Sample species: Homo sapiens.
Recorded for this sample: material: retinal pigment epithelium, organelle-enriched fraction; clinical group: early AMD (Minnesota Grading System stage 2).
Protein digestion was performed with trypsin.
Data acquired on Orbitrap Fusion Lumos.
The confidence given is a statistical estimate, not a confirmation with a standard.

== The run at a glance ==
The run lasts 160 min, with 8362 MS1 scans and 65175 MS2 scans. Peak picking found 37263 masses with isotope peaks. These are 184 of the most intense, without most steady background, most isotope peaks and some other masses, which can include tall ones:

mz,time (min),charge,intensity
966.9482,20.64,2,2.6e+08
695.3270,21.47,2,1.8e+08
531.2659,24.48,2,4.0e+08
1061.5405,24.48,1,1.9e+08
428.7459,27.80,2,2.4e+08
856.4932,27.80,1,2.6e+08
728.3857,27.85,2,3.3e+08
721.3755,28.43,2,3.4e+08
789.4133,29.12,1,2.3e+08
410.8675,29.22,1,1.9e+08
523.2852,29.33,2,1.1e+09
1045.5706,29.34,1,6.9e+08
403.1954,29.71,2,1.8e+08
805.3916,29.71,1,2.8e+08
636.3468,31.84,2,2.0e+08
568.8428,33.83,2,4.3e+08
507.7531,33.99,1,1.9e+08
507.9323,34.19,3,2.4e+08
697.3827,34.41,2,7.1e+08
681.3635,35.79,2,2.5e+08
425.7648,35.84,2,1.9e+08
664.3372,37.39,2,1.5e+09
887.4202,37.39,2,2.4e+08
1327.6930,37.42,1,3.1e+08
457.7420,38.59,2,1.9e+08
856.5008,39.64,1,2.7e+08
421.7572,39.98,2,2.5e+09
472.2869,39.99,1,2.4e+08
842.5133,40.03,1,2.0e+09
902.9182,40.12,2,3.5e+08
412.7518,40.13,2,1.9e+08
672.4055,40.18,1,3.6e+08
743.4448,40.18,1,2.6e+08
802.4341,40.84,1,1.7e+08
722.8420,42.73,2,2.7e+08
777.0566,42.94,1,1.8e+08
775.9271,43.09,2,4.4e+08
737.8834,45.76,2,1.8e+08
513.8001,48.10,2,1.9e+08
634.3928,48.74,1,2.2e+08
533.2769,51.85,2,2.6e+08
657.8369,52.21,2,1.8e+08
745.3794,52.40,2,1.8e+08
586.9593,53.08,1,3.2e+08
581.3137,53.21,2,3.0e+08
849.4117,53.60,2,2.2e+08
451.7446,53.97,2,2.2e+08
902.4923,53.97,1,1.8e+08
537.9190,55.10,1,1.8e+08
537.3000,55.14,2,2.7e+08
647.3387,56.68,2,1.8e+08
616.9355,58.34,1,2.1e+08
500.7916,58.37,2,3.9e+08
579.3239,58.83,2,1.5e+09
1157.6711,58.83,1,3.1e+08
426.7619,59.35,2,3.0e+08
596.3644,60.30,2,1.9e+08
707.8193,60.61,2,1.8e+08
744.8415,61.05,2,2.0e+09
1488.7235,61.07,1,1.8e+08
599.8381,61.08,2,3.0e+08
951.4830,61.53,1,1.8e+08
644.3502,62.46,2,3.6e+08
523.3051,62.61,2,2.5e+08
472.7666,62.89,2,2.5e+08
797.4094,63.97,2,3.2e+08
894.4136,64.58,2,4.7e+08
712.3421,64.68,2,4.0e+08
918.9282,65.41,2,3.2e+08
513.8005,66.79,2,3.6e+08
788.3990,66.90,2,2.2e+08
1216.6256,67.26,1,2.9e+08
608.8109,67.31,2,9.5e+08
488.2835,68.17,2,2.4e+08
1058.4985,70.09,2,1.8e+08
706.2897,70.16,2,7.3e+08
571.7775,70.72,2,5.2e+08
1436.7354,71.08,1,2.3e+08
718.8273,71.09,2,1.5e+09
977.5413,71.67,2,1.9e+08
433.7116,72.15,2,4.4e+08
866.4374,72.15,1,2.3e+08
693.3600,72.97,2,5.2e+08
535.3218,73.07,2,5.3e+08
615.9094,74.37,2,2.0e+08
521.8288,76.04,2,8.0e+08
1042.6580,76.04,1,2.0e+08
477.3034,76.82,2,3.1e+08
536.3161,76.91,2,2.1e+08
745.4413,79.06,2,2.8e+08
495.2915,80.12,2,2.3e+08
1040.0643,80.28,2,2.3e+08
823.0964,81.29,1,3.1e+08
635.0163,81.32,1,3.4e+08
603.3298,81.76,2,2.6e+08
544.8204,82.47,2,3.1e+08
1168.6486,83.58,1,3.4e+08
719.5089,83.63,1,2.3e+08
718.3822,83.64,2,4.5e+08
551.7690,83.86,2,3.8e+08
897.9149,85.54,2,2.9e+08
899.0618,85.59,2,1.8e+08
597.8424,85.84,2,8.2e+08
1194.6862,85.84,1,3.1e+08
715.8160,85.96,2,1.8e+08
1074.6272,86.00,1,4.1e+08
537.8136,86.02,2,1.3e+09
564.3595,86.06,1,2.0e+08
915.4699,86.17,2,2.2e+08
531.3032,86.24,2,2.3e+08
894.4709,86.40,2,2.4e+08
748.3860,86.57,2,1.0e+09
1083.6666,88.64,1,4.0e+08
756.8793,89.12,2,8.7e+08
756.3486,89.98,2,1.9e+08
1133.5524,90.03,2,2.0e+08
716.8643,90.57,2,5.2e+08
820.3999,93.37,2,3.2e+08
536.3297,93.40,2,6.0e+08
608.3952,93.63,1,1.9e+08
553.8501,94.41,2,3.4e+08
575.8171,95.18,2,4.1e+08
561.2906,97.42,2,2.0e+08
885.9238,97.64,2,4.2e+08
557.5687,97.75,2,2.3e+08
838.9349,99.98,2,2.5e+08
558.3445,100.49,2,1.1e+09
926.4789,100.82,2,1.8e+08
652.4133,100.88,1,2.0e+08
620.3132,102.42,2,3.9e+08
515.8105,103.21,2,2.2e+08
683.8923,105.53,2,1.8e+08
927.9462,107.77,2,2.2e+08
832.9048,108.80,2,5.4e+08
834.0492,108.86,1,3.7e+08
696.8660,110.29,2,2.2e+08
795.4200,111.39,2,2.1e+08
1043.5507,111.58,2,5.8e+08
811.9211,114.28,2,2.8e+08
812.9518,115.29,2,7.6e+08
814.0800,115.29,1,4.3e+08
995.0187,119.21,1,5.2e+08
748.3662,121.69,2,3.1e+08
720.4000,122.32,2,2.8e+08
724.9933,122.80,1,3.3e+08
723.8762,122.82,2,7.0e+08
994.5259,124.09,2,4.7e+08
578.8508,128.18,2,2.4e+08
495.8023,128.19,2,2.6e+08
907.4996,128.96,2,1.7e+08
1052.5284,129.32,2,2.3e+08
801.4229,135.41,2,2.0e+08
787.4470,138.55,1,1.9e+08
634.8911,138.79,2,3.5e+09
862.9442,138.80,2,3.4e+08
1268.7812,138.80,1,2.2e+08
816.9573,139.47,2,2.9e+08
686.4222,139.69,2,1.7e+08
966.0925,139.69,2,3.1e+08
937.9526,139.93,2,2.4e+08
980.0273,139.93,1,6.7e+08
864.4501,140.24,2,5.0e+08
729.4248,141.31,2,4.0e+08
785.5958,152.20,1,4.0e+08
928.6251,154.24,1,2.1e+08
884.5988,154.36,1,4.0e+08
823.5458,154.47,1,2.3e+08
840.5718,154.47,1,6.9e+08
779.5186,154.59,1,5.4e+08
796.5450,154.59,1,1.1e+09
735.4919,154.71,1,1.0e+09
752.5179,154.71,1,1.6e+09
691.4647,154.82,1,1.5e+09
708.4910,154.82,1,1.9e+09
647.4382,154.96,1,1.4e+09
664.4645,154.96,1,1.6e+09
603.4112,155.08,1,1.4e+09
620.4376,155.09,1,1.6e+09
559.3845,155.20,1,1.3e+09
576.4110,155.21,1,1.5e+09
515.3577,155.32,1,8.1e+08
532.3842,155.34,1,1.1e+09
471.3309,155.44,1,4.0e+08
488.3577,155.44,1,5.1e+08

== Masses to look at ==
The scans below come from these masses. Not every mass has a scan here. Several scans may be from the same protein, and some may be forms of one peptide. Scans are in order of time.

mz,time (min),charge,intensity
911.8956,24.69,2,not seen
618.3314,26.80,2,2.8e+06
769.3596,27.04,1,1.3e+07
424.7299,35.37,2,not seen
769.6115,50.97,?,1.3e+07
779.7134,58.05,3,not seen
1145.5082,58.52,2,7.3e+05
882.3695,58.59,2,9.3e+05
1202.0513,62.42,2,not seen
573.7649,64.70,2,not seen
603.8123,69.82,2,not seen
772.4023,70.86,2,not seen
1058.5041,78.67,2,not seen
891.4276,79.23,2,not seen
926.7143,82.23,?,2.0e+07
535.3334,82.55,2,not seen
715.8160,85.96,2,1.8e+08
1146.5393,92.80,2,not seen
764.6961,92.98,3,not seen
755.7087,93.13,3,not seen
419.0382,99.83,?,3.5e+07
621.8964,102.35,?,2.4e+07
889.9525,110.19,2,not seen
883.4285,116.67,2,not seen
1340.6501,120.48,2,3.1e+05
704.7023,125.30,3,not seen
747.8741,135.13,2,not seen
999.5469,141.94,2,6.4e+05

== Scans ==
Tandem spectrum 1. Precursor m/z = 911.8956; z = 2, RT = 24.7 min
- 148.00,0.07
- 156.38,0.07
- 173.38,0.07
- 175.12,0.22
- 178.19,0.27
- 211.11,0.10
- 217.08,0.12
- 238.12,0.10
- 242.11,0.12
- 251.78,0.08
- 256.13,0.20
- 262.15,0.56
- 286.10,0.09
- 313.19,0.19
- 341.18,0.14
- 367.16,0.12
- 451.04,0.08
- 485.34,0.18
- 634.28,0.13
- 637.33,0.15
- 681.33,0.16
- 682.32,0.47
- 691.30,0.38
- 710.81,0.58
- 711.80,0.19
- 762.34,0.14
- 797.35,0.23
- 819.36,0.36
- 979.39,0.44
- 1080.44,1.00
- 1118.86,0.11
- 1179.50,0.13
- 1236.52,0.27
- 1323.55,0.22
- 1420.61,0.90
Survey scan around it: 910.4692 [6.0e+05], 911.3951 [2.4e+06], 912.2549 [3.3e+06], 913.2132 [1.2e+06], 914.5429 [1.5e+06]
Identified fragments: 175.12 [y1], 262.15 [y2], 634.28 [y6], 691.30 [y7], 762.34 [y8], 819.36 [y9], 979.39 [y10], 1080.44 [y11], 1179.50 [y12], 1236.52 [y13], 1323.55 [y14], 1420.61 [y15], 710.81 [y15^2+], 256.13 [b3-H2O], 217.08 [internal-SE], 242.11 [internal-PSG], 341.18 [internal-PSGV]
Peptide call: VSSEPSGVTC[Carbamidomethyl]GAGGAEDSR
Match probability: 0.99
Source protein: Thioredoxin domain-containing protein 15 (TXNDC15, Q96J42)

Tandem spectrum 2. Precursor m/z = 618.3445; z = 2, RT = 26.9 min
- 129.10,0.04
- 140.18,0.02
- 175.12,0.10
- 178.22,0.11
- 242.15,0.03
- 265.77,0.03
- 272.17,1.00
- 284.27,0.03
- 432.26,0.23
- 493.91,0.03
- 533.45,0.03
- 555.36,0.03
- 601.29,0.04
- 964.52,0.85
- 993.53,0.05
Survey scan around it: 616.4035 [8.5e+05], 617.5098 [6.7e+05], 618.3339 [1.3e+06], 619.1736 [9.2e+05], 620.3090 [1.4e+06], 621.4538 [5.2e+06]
Identified fragments: 175.12 [y1], 272.17 [y2], 601.29 [b5], 964.52 [b8]
Peptide call: ETRVDLHLPR
Match probability: 0.90
Source protein: Serpin B3 (SERPINB3, P29508)

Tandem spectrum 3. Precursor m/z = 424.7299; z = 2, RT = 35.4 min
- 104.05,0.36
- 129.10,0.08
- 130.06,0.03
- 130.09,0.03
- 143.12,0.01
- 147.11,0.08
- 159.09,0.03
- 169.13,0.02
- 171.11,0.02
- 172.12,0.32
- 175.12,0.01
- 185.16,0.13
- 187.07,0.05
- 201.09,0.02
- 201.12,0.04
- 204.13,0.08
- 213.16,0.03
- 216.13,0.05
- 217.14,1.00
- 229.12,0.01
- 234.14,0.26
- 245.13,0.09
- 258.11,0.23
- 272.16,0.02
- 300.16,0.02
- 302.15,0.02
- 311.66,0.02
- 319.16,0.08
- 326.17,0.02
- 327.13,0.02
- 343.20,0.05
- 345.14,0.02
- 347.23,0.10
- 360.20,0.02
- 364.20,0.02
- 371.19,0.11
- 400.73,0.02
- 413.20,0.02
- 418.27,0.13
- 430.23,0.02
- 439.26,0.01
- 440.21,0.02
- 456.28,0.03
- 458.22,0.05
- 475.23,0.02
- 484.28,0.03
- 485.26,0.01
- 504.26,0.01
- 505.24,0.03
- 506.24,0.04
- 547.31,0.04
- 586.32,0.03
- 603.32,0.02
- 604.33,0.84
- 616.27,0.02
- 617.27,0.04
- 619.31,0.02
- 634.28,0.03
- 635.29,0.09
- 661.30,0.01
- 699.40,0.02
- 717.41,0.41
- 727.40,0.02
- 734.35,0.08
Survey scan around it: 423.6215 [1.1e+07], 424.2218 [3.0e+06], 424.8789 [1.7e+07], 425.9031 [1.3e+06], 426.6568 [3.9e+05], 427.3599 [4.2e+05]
Identified fragments: 147.11 [y1], 234.14 [y2], 347.23 [y3], 418.27 [y4], 547.31 [y5], 604.33 [y6], 717.41 [y7], 245.13 [b2], 302.15 [b3], 129.10 [y1-H2O], 130.09 [y1-NH3], 216.13 [y2-H2O], 201.12 [y4-NH3^2+], 586.32 [y6-H2O], 699.40 [y7-H2O], 217.14 [a2], 143.12 [internal-LG-CO], 171.11 [internal-LG], 187.07 [internal-GE], 201.09 [internal-EA], 258.11 [internal-GEA], 272.16 [internal-ALS], 300.16 [internal-LGE], 371.19 [internal-LGEA], 104.05 [imm(M)]
Peptide call: MLGEALSK
Match probability: 0.99
Source protein: Prohibitin-2 (PHB2, Q99623)

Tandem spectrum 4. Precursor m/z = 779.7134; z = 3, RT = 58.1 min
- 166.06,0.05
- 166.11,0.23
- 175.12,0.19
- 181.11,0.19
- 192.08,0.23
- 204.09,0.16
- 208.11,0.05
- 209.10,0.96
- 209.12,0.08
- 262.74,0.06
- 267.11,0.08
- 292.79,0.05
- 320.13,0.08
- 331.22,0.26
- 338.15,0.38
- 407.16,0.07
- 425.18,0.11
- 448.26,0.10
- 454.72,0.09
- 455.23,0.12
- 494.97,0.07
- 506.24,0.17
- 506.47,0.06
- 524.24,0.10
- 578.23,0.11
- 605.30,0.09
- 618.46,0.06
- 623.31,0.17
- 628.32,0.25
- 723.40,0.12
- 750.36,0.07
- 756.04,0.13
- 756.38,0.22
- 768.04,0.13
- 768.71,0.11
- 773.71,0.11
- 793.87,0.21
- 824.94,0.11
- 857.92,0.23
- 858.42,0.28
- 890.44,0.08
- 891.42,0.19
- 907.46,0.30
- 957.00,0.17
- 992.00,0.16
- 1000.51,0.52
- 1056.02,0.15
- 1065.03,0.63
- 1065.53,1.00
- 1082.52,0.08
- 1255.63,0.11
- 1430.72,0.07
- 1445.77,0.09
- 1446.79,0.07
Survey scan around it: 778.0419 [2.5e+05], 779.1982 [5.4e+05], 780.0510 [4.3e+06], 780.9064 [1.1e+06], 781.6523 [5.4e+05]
Identified fragments: 175.12 [y1], 331.22 [y2], 166.11 [y2^2+], 454.72 [y7^2+], 1255.63 [y10], 628.32 [y10^2+], 750.36 [y12^2+], 793.87 [y13^2+], 857.92 [y14^2+], 907.46 [y15^2+], 957.00 [y16^2+], 1000.51 [y17^2+], 1065.03 [y18^2+], 756.04 [y19^3+], 209.10 [b2], 338.15 [b3], 425.18 [b4], 524.24 [b5], 623.31 [b6], 1082.52 [b10], 890.44 [y7-H2O], 891.42 [y7-NH3], 992.00 [y17-NH3^2+], 1056.02 [y18-H2O^2+], 320.13 [b3-H2O], 407.16 [b4-H2O], 204.09 [b4-H2O^2+], 506.24 [b5-H2O], 605.30 [b6-H2O], 181.11 [a2], 773.71 [p-H2O^3+], 267.11 [internal-HE], 578.23 [internal-PAYMD], 756.38 [y19^3+ M+1], 858.42 [y14^2+ M+1], 1065.53 [y18^2+ M+1]
Peptide call: AHESVVKSEDFSLPAYMDRR
Match probability: 0.99
Source protein: Cytochrome c oxidase subunit 4 isoform 1, mitochondrial (COX4I1, P13073)

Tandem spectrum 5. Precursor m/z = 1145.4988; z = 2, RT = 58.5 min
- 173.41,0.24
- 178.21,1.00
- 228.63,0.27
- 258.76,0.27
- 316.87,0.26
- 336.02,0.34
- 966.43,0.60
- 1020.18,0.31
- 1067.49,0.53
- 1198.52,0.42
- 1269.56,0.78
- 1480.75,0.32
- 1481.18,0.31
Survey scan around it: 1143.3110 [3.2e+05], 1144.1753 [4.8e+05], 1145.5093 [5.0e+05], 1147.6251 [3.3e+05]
Identified fragments: 966.43 [y8], 1067.49 [y9], 1198.52 [y10], 1269.56 [y11]
Peptide call: SSAQSAESSSVAMTPTYMDSPR
Match probability: 0.60
Source protein: GATOR1 complex protein DEPDC5 (DEPDC5, O75140), if the peptide is right

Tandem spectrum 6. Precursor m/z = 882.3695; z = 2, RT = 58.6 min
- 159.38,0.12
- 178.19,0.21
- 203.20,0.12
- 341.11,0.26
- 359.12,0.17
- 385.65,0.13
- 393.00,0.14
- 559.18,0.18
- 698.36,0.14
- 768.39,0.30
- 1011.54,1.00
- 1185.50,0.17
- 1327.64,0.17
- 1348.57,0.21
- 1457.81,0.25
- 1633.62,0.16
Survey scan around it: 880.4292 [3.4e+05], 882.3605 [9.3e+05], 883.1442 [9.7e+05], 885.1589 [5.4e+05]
Identified fragments: 1185.50 [y10], 1348.57 [y11]
Peptide call: ADAGTYTC[Carbamidomethyl]MAENQFGK
Match probability: 0.60
Source protein: Contactin-3 (CNTN3, Q9P232), if the peptide is right

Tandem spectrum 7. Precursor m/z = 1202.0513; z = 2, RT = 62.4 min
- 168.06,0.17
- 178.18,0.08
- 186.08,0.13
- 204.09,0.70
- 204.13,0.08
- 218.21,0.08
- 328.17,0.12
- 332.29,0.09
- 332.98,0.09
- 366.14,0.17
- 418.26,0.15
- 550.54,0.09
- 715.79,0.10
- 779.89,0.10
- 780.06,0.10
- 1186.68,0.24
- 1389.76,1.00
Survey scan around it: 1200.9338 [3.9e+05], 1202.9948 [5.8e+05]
Identified fragments: 204.13 [y2], 418.26 [y4], 328.17 [b3], 168.06 [oxonium HexNAc-2H2O], 186.08 [oxonium HexNAc-H2O], 204.09 [oxonium HexNAc], 366.14 [oxonium HexHexNAc], 1186.68 [Y0], 1389.76 [Y1]
Peptide call: NNVITLN[Glycan:HexNAc2Hex5]ITGK
Match probability: 0.90
Source protein: Beta-galactosidase (GLB1, P16278)

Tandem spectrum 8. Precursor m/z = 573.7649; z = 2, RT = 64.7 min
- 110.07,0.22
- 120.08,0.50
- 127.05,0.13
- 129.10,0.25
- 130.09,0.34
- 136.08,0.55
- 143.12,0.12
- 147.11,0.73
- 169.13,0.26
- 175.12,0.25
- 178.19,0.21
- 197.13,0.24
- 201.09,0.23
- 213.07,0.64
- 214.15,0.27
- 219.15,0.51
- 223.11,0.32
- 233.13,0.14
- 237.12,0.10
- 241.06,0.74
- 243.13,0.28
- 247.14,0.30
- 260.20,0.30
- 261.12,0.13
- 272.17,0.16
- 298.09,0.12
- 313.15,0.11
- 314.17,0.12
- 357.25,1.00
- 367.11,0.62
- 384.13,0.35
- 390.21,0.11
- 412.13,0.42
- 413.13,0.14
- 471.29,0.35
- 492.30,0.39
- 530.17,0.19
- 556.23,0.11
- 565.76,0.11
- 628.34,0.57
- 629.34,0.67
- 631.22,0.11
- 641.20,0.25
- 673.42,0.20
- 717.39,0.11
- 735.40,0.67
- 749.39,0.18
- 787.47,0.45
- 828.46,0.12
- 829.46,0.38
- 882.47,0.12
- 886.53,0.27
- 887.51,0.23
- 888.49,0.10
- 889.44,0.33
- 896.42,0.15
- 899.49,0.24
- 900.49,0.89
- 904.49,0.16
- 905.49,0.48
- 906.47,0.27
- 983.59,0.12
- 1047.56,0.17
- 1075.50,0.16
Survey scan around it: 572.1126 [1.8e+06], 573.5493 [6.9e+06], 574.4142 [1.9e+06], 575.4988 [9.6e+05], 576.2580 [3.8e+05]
Identified fragments: 147.11 [y1], 260.20 [y2], 357.25 [y3], 471.29 [y4], 735.40 [y6], 906.47 [y8], 241.06 [b2], 298.09 [b3], 412.13 [b4], 129.10 [y1-H2O], 130.09 [y1-NH3], 717.39 [y6-H2O], 889.44 [y8-NH3], 213.07 [a2], 384.13 [a4], 313.15 [internal-TNP], 136.08 [imm(Y)]
Peptide call: C[Pyro-carbamidomethyl]PGNYTNPLK
Match probability: 0.75
Source protein: Transmembrane protein 192 (TMEM192, Q8IY95), if the peptide is right

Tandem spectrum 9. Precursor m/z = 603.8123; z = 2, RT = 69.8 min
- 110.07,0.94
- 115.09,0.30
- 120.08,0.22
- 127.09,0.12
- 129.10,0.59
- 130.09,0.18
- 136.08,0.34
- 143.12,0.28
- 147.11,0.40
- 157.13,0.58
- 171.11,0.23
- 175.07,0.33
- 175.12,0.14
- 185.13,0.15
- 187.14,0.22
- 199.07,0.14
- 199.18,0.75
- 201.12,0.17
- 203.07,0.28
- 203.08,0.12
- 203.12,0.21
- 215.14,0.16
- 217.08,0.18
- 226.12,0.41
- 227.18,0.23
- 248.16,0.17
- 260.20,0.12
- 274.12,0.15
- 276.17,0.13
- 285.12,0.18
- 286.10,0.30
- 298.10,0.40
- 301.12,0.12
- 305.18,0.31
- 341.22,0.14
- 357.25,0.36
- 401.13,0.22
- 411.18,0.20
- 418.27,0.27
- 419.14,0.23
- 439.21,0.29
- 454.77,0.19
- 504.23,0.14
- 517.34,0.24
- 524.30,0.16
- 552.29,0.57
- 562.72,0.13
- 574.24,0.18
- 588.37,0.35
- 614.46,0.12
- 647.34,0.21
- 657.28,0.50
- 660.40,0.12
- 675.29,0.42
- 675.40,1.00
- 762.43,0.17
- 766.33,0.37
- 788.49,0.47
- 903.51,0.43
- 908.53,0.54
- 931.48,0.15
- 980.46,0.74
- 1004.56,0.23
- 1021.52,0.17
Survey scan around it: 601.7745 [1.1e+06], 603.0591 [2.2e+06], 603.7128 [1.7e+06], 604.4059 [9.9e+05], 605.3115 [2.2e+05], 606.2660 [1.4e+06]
Identified fragments: 147.11 [y1], 248.16 [y2], 305.18 [y3], 418.27 [y4], 517.34 [y5], 588.37 [y6], 675.40 [y7], 788.49 [y8], 903.51 [y9], 1004.56 [y10], 203.07 [b2], 419.14 [b4], 129.10 [y1-H2O], 130.09 [y1-NH3], 286.10 [b3-H2O], 401.13 [b4-H2O], 175.07 [a2], 341.22 [internal-AVLG]
Peptide call: DSTDISAVLGTK
Match probability: 0.99
Source protein: Transforming acidic coiled-coil-containing protein 1 (TACC1, O75410)
Probably mixed in: HC[Carbamidomethyl]IYTPQPGFHLPLK, 3+, precursor 603.31. Ions: 260.20 [y2], 298.10 [b2], 357.25 [y3], 411.18 [b3], 675.29 [b5], 908.53 [y8]

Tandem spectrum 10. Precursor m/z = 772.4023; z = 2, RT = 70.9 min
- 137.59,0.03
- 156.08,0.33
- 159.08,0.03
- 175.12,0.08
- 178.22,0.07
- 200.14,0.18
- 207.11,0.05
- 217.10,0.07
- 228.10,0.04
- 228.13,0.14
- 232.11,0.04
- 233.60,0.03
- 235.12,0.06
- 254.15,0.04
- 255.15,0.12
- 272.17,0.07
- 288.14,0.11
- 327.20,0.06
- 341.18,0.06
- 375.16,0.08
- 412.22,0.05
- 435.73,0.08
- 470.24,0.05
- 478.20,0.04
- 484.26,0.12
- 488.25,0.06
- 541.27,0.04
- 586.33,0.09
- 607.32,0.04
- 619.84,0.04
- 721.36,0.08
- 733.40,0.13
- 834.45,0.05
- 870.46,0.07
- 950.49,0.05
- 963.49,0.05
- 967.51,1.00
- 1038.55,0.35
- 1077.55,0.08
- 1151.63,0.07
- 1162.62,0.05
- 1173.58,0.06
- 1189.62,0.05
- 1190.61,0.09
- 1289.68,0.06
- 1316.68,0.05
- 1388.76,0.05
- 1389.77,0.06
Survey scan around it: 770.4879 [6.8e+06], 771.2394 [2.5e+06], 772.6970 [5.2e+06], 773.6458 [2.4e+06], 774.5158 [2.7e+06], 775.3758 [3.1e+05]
Identified fragments: 175.12 [y1], 272.17 [y2], 586.33 [y5], 733.40 [y6], 870.46 [y7], 435.73 [y7^2+], 967.51 [y8], 484.26 [y8^2+], 1038.55 [y9], 1151.63 [y10], 619.84 [y11^2+], 255.15 [y2-NH3], 950.49 [y8-NH3], 217.10 [b2-H2O], 288.14 [b3-H2O], 375.16 [b4-H2O], 488.25 [b5-H2O], 207.11 [a2], 159.08 [internal-SA], 235.12 [internal-PH], 412.22 [internal-NSLP]
Peptide call: FSASLAPHFNSLPR
Match probability: 0.99
Source protein: Thioredoxin domain-containing protein 15 (TXNDC15, Q96J42)

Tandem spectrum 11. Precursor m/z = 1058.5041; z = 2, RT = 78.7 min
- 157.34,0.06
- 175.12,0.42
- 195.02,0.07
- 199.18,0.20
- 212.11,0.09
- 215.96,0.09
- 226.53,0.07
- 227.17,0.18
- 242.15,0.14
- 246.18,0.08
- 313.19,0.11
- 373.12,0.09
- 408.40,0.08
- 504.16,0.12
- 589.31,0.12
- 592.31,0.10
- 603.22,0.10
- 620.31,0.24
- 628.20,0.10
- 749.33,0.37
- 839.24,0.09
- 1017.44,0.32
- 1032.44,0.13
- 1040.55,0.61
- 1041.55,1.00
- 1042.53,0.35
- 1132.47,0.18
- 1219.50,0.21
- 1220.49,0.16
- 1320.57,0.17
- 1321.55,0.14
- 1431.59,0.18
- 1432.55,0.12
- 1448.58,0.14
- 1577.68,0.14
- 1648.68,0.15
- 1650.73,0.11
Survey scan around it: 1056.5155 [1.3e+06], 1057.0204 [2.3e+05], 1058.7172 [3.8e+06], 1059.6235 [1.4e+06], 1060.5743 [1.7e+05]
Identified fragments: 246.18 [y2], 749.33 [y6], 1017.44 [y9], 1132.47 [y10], 1219.50 [y11], 1320.57 [y12], 1648.68 [y15], 227.17 [b2], 1431.59 [y13-NH3], 199.18 [a2], 313.19 [internal-IQA], 504.16 [internal-PC[Carbamidomethyl]DM], 603.22 [internal-PC[Carbamidomethyl]DMV]
Peptide call: LLIQAEQTSDGPNPC[Carbamidomethyl]DMVK
Match probability: 0.99
Source protein: Voltage-dependent calcium channel subunit alpha-2/delta-1 (CACNA2D1, P54289)

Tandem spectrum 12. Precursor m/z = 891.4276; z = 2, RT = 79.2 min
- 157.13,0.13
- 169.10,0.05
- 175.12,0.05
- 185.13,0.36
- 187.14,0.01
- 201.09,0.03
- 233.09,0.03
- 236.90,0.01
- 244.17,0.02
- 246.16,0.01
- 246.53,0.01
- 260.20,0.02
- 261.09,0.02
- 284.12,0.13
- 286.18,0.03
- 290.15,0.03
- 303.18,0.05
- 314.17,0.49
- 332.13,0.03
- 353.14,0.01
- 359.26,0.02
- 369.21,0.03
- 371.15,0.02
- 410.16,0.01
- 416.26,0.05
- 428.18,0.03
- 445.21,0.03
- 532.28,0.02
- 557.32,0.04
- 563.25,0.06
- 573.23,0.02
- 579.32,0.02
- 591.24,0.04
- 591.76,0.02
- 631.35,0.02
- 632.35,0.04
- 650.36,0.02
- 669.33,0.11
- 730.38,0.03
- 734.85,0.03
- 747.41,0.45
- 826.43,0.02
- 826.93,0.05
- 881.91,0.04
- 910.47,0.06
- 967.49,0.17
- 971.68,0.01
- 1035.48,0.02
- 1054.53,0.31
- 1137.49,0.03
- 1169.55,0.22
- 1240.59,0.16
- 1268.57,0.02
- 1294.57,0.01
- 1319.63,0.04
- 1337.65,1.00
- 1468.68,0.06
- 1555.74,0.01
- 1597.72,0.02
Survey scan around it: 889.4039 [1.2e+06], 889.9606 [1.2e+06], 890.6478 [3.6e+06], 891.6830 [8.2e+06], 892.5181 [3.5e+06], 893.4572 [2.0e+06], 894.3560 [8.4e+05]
Identified fragments: 175.12 [y1], 246.16 [y2], 303.18 [y3], 416.26 [y4], 579.32 [y5], 650.36 [y6], 747.41 [y7], 910.47 [y8], 967.49 [y9], 1054.53 [y10], 1169.55 [y11], 1240.59 [y12], 1337.65 [y13], 669.33 [y13^2+], 1468.68 [y14], 734.85 [y14^2+], 1597.72 [y15], 185.13 [b2], 314.17 [b3], 445.21 [b4], 730.38 [y7-NH3], 1319.63 [y13-H2O], 157.13 [a2], 286.18 [a3], 169.10 [internal-PA], 201.09 [internal-AE], 233.09 [internal-EM-CO], 261.09 [internal-EM], 284.12 [internal-PAD], 332.13 [internal-AEM], 371.15 [internal-PADS], 428.18 [internal-PADSG], 591.24 [internal-PADSGY]
Peptide call: LAEMPADSGYPAYLGAR
Match probability: 0.99
Source protein: V-type proton ATPase catalytic subunit A (ATP6V1A, P38606)

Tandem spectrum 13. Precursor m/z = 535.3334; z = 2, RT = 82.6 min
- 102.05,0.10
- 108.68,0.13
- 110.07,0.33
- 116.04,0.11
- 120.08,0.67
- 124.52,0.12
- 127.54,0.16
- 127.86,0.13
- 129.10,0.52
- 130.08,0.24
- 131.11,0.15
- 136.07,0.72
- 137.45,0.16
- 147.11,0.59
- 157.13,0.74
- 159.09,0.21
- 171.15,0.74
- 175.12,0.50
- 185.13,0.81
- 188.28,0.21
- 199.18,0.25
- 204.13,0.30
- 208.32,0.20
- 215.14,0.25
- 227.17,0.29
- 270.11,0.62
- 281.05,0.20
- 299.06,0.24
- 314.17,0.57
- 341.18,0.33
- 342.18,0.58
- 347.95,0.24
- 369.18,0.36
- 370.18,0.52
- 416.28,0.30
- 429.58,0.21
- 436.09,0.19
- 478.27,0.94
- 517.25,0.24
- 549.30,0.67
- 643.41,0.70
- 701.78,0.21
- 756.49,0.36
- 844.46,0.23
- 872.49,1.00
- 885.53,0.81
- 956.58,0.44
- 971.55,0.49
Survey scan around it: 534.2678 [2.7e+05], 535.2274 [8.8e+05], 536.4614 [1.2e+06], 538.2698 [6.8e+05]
Identified fragments: 147.11 [y1], 204.13 [y2], 416.28 [y4], 643.41 [y6], 756.49 [y7], 885.53 [y8], 956.58 [y9], 185.13 [b2], 314.17 [b3], 129.10 [y1-H2O], 130.08 [y1-NH3], 157.13 [a2], 102.05 [imm(E)]
Peptide call: LAEIVQLVGK
Match probability: 0.99
Source protein: V-type proton ATPase catalytic subunit A (ATP6V1A, P38606)

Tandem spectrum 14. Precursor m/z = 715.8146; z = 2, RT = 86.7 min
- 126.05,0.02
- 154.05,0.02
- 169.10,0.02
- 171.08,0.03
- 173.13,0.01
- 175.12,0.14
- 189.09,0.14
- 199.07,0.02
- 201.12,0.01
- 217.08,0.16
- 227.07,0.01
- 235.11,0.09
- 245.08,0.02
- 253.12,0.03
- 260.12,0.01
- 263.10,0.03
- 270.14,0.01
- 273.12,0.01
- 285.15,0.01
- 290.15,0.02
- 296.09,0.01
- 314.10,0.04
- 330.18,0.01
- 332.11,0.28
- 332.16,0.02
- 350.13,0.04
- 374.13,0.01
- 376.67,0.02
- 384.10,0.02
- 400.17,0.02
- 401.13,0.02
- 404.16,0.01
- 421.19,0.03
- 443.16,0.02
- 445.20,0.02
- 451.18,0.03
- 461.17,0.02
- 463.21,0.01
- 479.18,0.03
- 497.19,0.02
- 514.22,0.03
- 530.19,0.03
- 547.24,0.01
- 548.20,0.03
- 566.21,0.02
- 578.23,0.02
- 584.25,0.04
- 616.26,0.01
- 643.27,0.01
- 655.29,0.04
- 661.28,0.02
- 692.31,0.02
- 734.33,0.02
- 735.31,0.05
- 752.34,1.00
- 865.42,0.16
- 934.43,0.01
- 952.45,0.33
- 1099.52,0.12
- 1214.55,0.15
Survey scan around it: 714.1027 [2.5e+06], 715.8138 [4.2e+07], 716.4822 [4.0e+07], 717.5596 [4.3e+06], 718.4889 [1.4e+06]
Identified fragments: 175.12 [y1], 290.15 [y2], 421.19 [y3], 584.25 [y4], 655.29 [y5], 752.34 [y6], 376.67 [y6^2+], 865.42 [y7], 952.45 [y8], 1099.52 [y9], 1214.55 [y10], 217.08 [b2], 332.11 [b3], 479.18 [b4], 566.21 [b5], 273.12 [y2-NH3], 404.16 [y3-NH3], 734.33 [y6-H2O], 735.31 [y6-NH3], 934.43 [y8-H2O], 199.07 [b2-H2O], 314.10 [b3-H2O], 461.17 [b4-H2O], 548.20 [b5-H2O], 661.28 [b6-H2O], 189.09 [a2], 451.18 [a4], 169.10 [internal-PA], 173.13 [internal-SL-CO], 201.12 [internal-SL], 227.07 [internal-ED-H2O], 235.11 [internal-FS], 245.08 [internal-ED], 263.10 [internal-DF], 332.16 [internal-PAY], 350.13 [internal-DFS], 578.23 [internal-PAYMD]
Peptide call: SEDFSLPAYMDR
Match probability: 0.99
Source protein: Cytochrome c oxidase subunit 4 isoform 1, mitochondrial (COX4I1, P13073)

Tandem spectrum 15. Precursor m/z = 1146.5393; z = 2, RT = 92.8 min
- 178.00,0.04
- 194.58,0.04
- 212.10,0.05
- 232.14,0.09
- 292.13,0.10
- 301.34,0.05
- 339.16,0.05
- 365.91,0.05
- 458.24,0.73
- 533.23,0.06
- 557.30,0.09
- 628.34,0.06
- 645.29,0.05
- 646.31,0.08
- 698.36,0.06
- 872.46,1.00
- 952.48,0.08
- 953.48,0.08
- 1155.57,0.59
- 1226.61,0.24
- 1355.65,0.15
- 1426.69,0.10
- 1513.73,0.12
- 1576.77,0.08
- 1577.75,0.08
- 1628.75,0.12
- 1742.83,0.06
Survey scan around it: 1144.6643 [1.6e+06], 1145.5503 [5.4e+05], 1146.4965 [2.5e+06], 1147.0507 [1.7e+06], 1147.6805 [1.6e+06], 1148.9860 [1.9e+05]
Identified fragments: 232.14 [y2], 458.24 [y4], 557.30 [y5], 628.34 [y6], 872.46 [y8], 1155.57 [y11], 1226.61 [y12], 1355.65 [y13], 1426.69 [y14], 1513.73 [y15], 1628.75 [y16], 533.23 [b5-H2O], 646.31 [b6-H2O], 292.13 [internal-YQ]
Peptide call: SAYQTIDSAEAPADPFAVPEGR
Match probability: 0.99
Source protein: Type-1 angiotensin II receptor-associated protein (AGTRAP, Q6RW13)

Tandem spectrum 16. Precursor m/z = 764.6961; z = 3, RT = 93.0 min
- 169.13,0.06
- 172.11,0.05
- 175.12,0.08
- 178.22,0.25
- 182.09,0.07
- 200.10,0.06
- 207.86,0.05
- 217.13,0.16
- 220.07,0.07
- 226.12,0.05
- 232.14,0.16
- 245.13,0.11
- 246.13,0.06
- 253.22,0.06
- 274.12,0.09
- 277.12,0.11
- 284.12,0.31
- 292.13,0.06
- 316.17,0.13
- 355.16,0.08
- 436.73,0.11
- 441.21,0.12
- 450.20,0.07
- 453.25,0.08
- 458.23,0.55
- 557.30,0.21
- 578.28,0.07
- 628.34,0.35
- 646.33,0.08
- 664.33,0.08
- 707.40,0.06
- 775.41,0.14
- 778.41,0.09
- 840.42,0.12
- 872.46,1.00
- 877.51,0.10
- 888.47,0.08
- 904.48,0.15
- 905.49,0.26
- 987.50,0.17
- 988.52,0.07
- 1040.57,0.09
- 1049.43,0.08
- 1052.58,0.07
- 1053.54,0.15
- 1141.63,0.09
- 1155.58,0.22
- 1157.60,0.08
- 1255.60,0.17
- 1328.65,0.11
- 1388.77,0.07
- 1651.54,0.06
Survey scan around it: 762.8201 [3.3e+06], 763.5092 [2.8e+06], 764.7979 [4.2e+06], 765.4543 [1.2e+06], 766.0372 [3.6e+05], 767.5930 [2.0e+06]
The same neutral mass as scan 15, at another charge and at about the same time. Recurring here: that scan's y2, y4, y5, y6, y8 and y11.
Identified fragments: 175.12 [y1], 232.14 [y2], 458.23 [y4], 557.30 [y5], 628.34 [y6], 775.41 [y7], 872.46 [y8], 436.73 [y8^2+], 987.50 [y9], 1155.58 [y11], 578.28 [y11^2+], 450.20 [b4], 664.33 [b6], 441.21 [y4-NH3], 1049.43 [b10-NH3], 217.13 [internal-PF-CO], 245.13 [internal-PF], 284.12 [internal-PAD], 292.13 [internal-YQ], 316.17 [internal-PFA], 355.16 [internal-APAD]
Peptide call: SAYQTIDSAEAPADPFAVPEGR
Match probability: 0.99
Source protein: Type-1 angiotensin II receptor-associated protein (AGTRAP, Q6RW13)

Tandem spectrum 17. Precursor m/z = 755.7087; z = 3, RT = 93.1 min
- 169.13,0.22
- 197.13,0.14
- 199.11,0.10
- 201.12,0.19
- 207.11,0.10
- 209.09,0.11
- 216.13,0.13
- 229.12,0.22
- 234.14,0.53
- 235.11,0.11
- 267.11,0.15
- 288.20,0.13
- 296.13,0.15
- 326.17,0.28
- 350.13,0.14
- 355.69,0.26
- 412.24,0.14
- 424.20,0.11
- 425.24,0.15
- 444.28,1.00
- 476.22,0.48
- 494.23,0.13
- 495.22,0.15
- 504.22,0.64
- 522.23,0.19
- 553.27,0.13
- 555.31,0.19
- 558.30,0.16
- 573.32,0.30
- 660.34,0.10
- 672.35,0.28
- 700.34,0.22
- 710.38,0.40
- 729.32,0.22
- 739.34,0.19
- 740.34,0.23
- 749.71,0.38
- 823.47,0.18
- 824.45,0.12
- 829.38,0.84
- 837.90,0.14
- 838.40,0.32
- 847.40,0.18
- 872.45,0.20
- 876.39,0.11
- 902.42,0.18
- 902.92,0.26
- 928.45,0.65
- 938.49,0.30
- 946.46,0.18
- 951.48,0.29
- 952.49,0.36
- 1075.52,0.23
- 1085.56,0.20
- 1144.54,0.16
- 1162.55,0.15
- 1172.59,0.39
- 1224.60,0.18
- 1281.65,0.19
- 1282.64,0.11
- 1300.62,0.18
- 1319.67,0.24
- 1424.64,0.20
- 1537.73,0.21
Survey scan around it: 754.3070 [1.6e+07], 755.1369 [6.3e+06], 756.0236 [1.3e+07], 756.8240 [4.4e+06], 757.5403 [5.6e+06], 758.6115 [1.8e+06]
Identified fragments: 234.14 [y2], 444.28 [y4], 573.32 [y5], 710.38 [y6], 355.69 [y6^2+], 823.47 [y7], 412.24 [y7^2+], 938.49 [y8], 1085.56 [y9], 1172.59 [y10], 1319.67 [y11], 660.34 [y11^2+], 872.45 [y15^2+], 522.23 [b5], 847.40 [b8], 424.20 [b8^2+], 946.46 [b9], 216.13 [y2-H2O], 555.31 [y5-H2O], 209.09 [b2-H2O], 296.13 [b3-H2O], 504.22 [b5-H2O], 700.34 [b7-H2O], 829.38 [b8-H2O], 928.45 [b9-H2O], 1075.52 [b10-H2O], 1162.55 [b11-H2O], 1424.64 [b13-H2O], 1537.73 [b14-H2O], 837.90 [b15-H2O^2+], 902.42 [b16-H2O^2+], 199.11 [a2], 494.23 [a5], 749.71 [p-H2O^3+], 169.13 [internal-PV-CO], 197.13 [internal-PV], 201.12 [internal-LS], 207.11 [internal-FS-CO], 229.12 [internal-VE], 235.11 [internal-FS], 267.11 [internal-HE], 326.17 [internal-PVE], 350.13 [internal-SFD], 425.24 [internal-PVEV], 902.92 [b16-H2O^2+ M+1]
Peptide call: EPSAHPVEVFSFDLHEPLSK
Match probability: 0.99
Source protein: Endosomal/lysosomal proton channel TMEM175 (TMEM175, Q9BSA9)

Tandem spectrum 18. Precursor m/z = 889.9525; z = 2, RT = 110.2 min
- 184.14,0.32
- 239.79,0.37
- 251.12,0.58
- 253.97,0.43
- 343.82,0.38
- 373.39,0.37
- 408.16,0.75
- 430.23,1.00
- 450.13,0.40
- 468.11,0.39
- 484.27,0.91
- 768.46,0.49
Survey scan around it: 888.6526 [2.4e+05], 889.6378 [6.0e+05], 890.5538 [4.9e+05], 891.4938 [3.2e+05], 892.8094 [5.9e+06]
Identified fragments: 430.23 [y4], 768.46 [y7], 408.16 [b3], 251.12 [a2]
Peptide call: MFEIVFEDPKIPGEK
Match probability: 0.60
Source protein: Bifunctional glutamate/proline--tRNA ligase (EPRS1, P07814), if the peptide is right

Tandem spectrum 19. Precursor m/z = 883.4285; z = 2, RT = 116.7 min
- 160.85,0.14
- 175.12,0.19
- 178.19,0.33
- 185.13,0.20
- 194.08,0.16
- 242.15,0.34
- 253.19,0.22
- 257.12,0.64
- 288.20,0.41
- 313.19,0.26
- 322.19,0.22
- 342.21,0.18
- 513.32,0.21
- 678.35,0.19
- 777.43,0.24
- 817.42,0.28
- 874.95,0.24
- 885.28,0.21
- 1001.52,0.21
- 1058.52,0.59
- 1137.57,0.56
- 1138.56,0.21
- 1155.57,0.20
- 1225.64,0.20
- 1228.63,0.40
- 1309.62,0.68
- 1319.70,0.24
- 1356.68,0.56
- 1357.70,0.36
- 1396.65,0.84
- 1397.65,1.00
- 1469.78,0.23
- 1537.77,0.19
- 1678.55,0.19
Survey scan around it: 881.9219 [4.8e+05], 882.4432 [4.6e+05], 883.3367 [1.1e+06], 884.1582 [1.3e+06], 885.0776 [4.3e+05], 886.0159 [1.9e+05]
Identified fragments: 175.12 [y1], 322.19 [y2], 678.35 [y5], 777.43 [y6], 1137.57 [y9], 1309.62 [y11], 1396.65 [y12], 257.12 [b3], 1397.65 [y12 M+1]
Peptide call: AANLSGDC[Carbamidomethyl]SLVNEIFR
Match probability: 0.99
Source protein: Mitochondrial inner membrane protease ATP23 homolog (ATP23, Q9Y6H3)

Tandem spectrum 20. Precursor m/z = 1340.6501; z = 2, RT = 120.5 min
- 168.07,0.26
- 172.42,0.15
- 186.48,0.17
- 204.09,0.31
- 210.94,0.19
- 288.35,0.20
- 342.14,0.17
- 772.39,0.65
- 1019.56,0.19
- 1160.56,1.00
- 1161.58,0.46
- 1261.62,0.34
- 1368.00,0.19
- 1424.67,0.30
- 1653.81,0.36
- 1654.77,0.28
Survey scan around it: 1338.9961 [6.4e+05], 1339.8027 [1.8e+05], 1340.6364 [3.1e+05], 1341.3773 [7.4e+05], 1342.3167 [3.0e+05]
Identified fragments: 772.39 [y7], 1160.56 [y10], 1261.62 [y11], 1424.67 [y12], 1653.81 [y14]
Peptide call: NLLENSGWITQYTPYQPEVSQGR
Match probability: 0.60
Source protein: Glycine dehydrogenase (decarboxylating), mitochondrial (GLDC, P23378), if the peptide is right

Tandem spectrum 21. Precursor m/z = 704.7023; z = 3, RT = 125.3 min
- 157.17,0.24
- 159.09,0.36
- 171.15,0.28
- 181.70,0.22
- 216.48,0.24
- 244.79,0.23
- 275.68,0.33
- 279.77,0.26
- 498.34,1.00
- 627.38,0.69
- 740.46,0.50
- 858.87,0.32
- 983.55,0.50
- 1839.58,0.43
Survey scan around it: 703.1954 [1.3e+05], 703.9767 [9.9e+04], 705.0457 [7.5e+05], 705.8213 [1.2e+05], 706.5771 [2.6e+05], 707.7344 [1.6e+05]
Identified fragments: 498.34 [y4], 627.38 [y5], 740.46 [y6], 983.55 [y8], 171.15 [a2], 159.09 [imm(W)]
Peptide call: VVTVSQEAEWDQIEPLLR
Match probability: 0.60
Source protein: Exonuclease 3'-5' domain-containing protein 2 (EXD2, Q9NVH0), if the peptide is right

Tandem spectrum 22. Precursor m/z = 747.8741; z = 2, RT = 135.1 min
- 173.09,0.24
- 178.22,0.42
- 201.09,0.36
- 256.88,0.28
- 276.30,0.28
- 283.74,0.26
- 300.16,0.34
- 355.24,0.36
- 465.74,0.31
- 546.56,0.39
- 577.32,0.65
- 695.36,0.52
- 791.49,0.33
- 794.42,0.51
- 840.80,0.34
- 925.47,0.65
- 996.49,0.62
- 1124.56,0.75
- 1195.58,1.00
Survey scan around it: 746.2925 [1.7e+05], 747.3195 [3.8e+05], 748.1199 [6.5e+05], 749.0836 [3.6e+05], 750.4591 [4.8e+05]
Identified fragments: 695.36 [y5], 794.42 [y6], 925.47 [y7], 996.49 [y8], 1124.56 [y9], 1195.58 [y10], 201.09 [b2], 300.16 [b3], 173.09 [a2]
Peptide call: EAVAQAMVLEMFR
Match probability: 0.99
Source protein: NLR family member X1 (NLRX1, Q86UT6)

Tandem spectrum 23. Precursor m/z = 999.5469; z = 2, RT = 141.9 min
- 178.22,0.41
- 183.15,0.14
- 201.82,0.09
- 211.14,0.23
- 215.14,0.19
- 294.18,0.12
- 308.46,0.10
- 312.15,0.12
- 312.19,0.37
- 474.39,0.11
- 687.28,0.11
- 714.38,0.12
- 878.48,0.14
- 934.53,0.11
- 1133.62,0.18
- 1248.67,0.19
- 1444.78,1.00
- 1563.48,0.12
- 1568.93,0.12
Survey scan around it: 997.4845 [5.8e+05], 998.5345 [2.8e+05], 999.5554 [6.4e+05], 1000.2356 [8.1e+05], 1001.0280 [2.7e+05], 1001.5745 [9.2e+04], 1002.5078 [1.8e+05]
Identified fragments: 934.53 [y8], 1133.62 [y10], 1248.67 [y11], 1444.78 [y13], 878.48 [y16^2+], 714.38 [y13-NH3^2+], 215.14 [a2], 312.19 [a3], 183.15 [internal-IP-CO], 211.14 [internal-IP], 312.15 [internal-PVD]
Peptide call: EIPLTPVDQAAFLSEVLR
Match probability: 0.90
Source protein: KICSTOR complex protein SZT2 (SZT2, Q5T011)

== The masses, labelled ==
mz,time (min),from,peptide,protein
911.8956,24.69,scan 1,VSSEPSGVTC[Carbamidomethyl]GAGGAEDSR,TXNDC15
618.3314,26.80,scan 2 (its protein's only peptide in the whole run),ETRVDLHLPR,SERPINB3 (rests on one peptide)
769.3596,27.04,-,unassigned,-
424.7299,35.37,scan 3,MLGEALSK,PHB2
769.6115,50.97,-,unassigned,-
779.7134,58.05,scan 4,AHESVVKSEDFSLPAYMDRR,COX4I1
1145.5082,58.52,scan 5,SSAQSAESSSVAMTPTYMDSPR (uncertain),"DEPDC5, if the peptide is right"
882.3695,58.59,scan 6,ADAGTYTC[Carbamidomethyl]MAENQFGK (uncertain),"CNTN3, if the peptide is right"
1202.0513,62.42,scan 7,NNVITLN[Glycan:HexNAc2Hex5]ITGK,GLB1
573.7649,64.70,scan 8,C[Pyro-carbamidomethyl]PGNYTNPLK (uncertain),"TMEM192, if the peptide is right"
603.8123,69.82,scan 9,DSTDISAVLGTK,TACC1
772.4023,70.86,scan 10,FSASLAPHFNSLPR,TXNDC15
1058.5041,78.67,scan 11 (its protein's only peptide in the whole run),LLIQAEQTSDGPNPC[Carbamidomethyl]DMVK,CACNA2D1 (rests on one peptide)
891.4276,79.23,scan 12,LAEMPADSGYPAYLGAR,ATP6V1A
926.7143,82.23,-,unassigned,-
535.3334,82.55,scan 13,LAEIVQLVGK,ATP6V1A
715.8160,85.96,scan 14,SEDFSLPAYMDR,COX4I1
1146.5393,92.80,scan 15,SAYQTIDSAEAPADPFAVPEGR,AGTRAP
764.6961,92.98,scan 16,SAYQTIDSAEAPADPFAVPEGR,AGTRAP
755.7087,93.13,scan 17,EPSAHPVEVFSFDLHEPLSK,TMEM175
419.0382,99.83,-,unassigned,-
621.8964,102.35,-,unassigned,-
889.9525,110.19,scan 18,MFEIVFEDPKIPGEK (uncertain),"EPRS1, if the peptide is right"
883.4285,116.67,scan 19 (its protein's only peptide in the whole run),AANLSGDC[Carbamidomethyl]SLVNEIFR,ATP23 (rests on one peptide)
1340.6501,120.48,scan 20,NLLENSGWITQYTPYQPEVSQGR (uncertain),"GLDC, if the peptide is right"
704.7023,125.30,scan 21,VVTVSQEAEWDQIEPLLR (uncertain),"EXD2, if the peptide is right"
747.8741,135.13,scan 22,EAVAQAMVLEMFR,NLRX1
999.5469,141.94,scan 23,EIPLTPVDQAAFLSEVLR,SZT2

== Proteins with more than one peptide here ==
- Scans 1 and 10: 2 peptides of Thioredoxin domain-containing protein 15 (TXNDC15, Q96J42). These scans cover residues 105-123 and 222-235 of its 360 residues.
- Scans 4 and 14: 2 peptides of Cytochrome c oxidase subunit 4 isoform 1, mitochondrial (COX4I1, P13073). These scans cover residues 23-42 of its 169 residues.
- Scans 12 and 13: 2 peptides of V-type proton ATPase catalytic subunit A (ATP6V1A, P38606). These scans cover residues 365-381 and 489-498 of its 617 residues.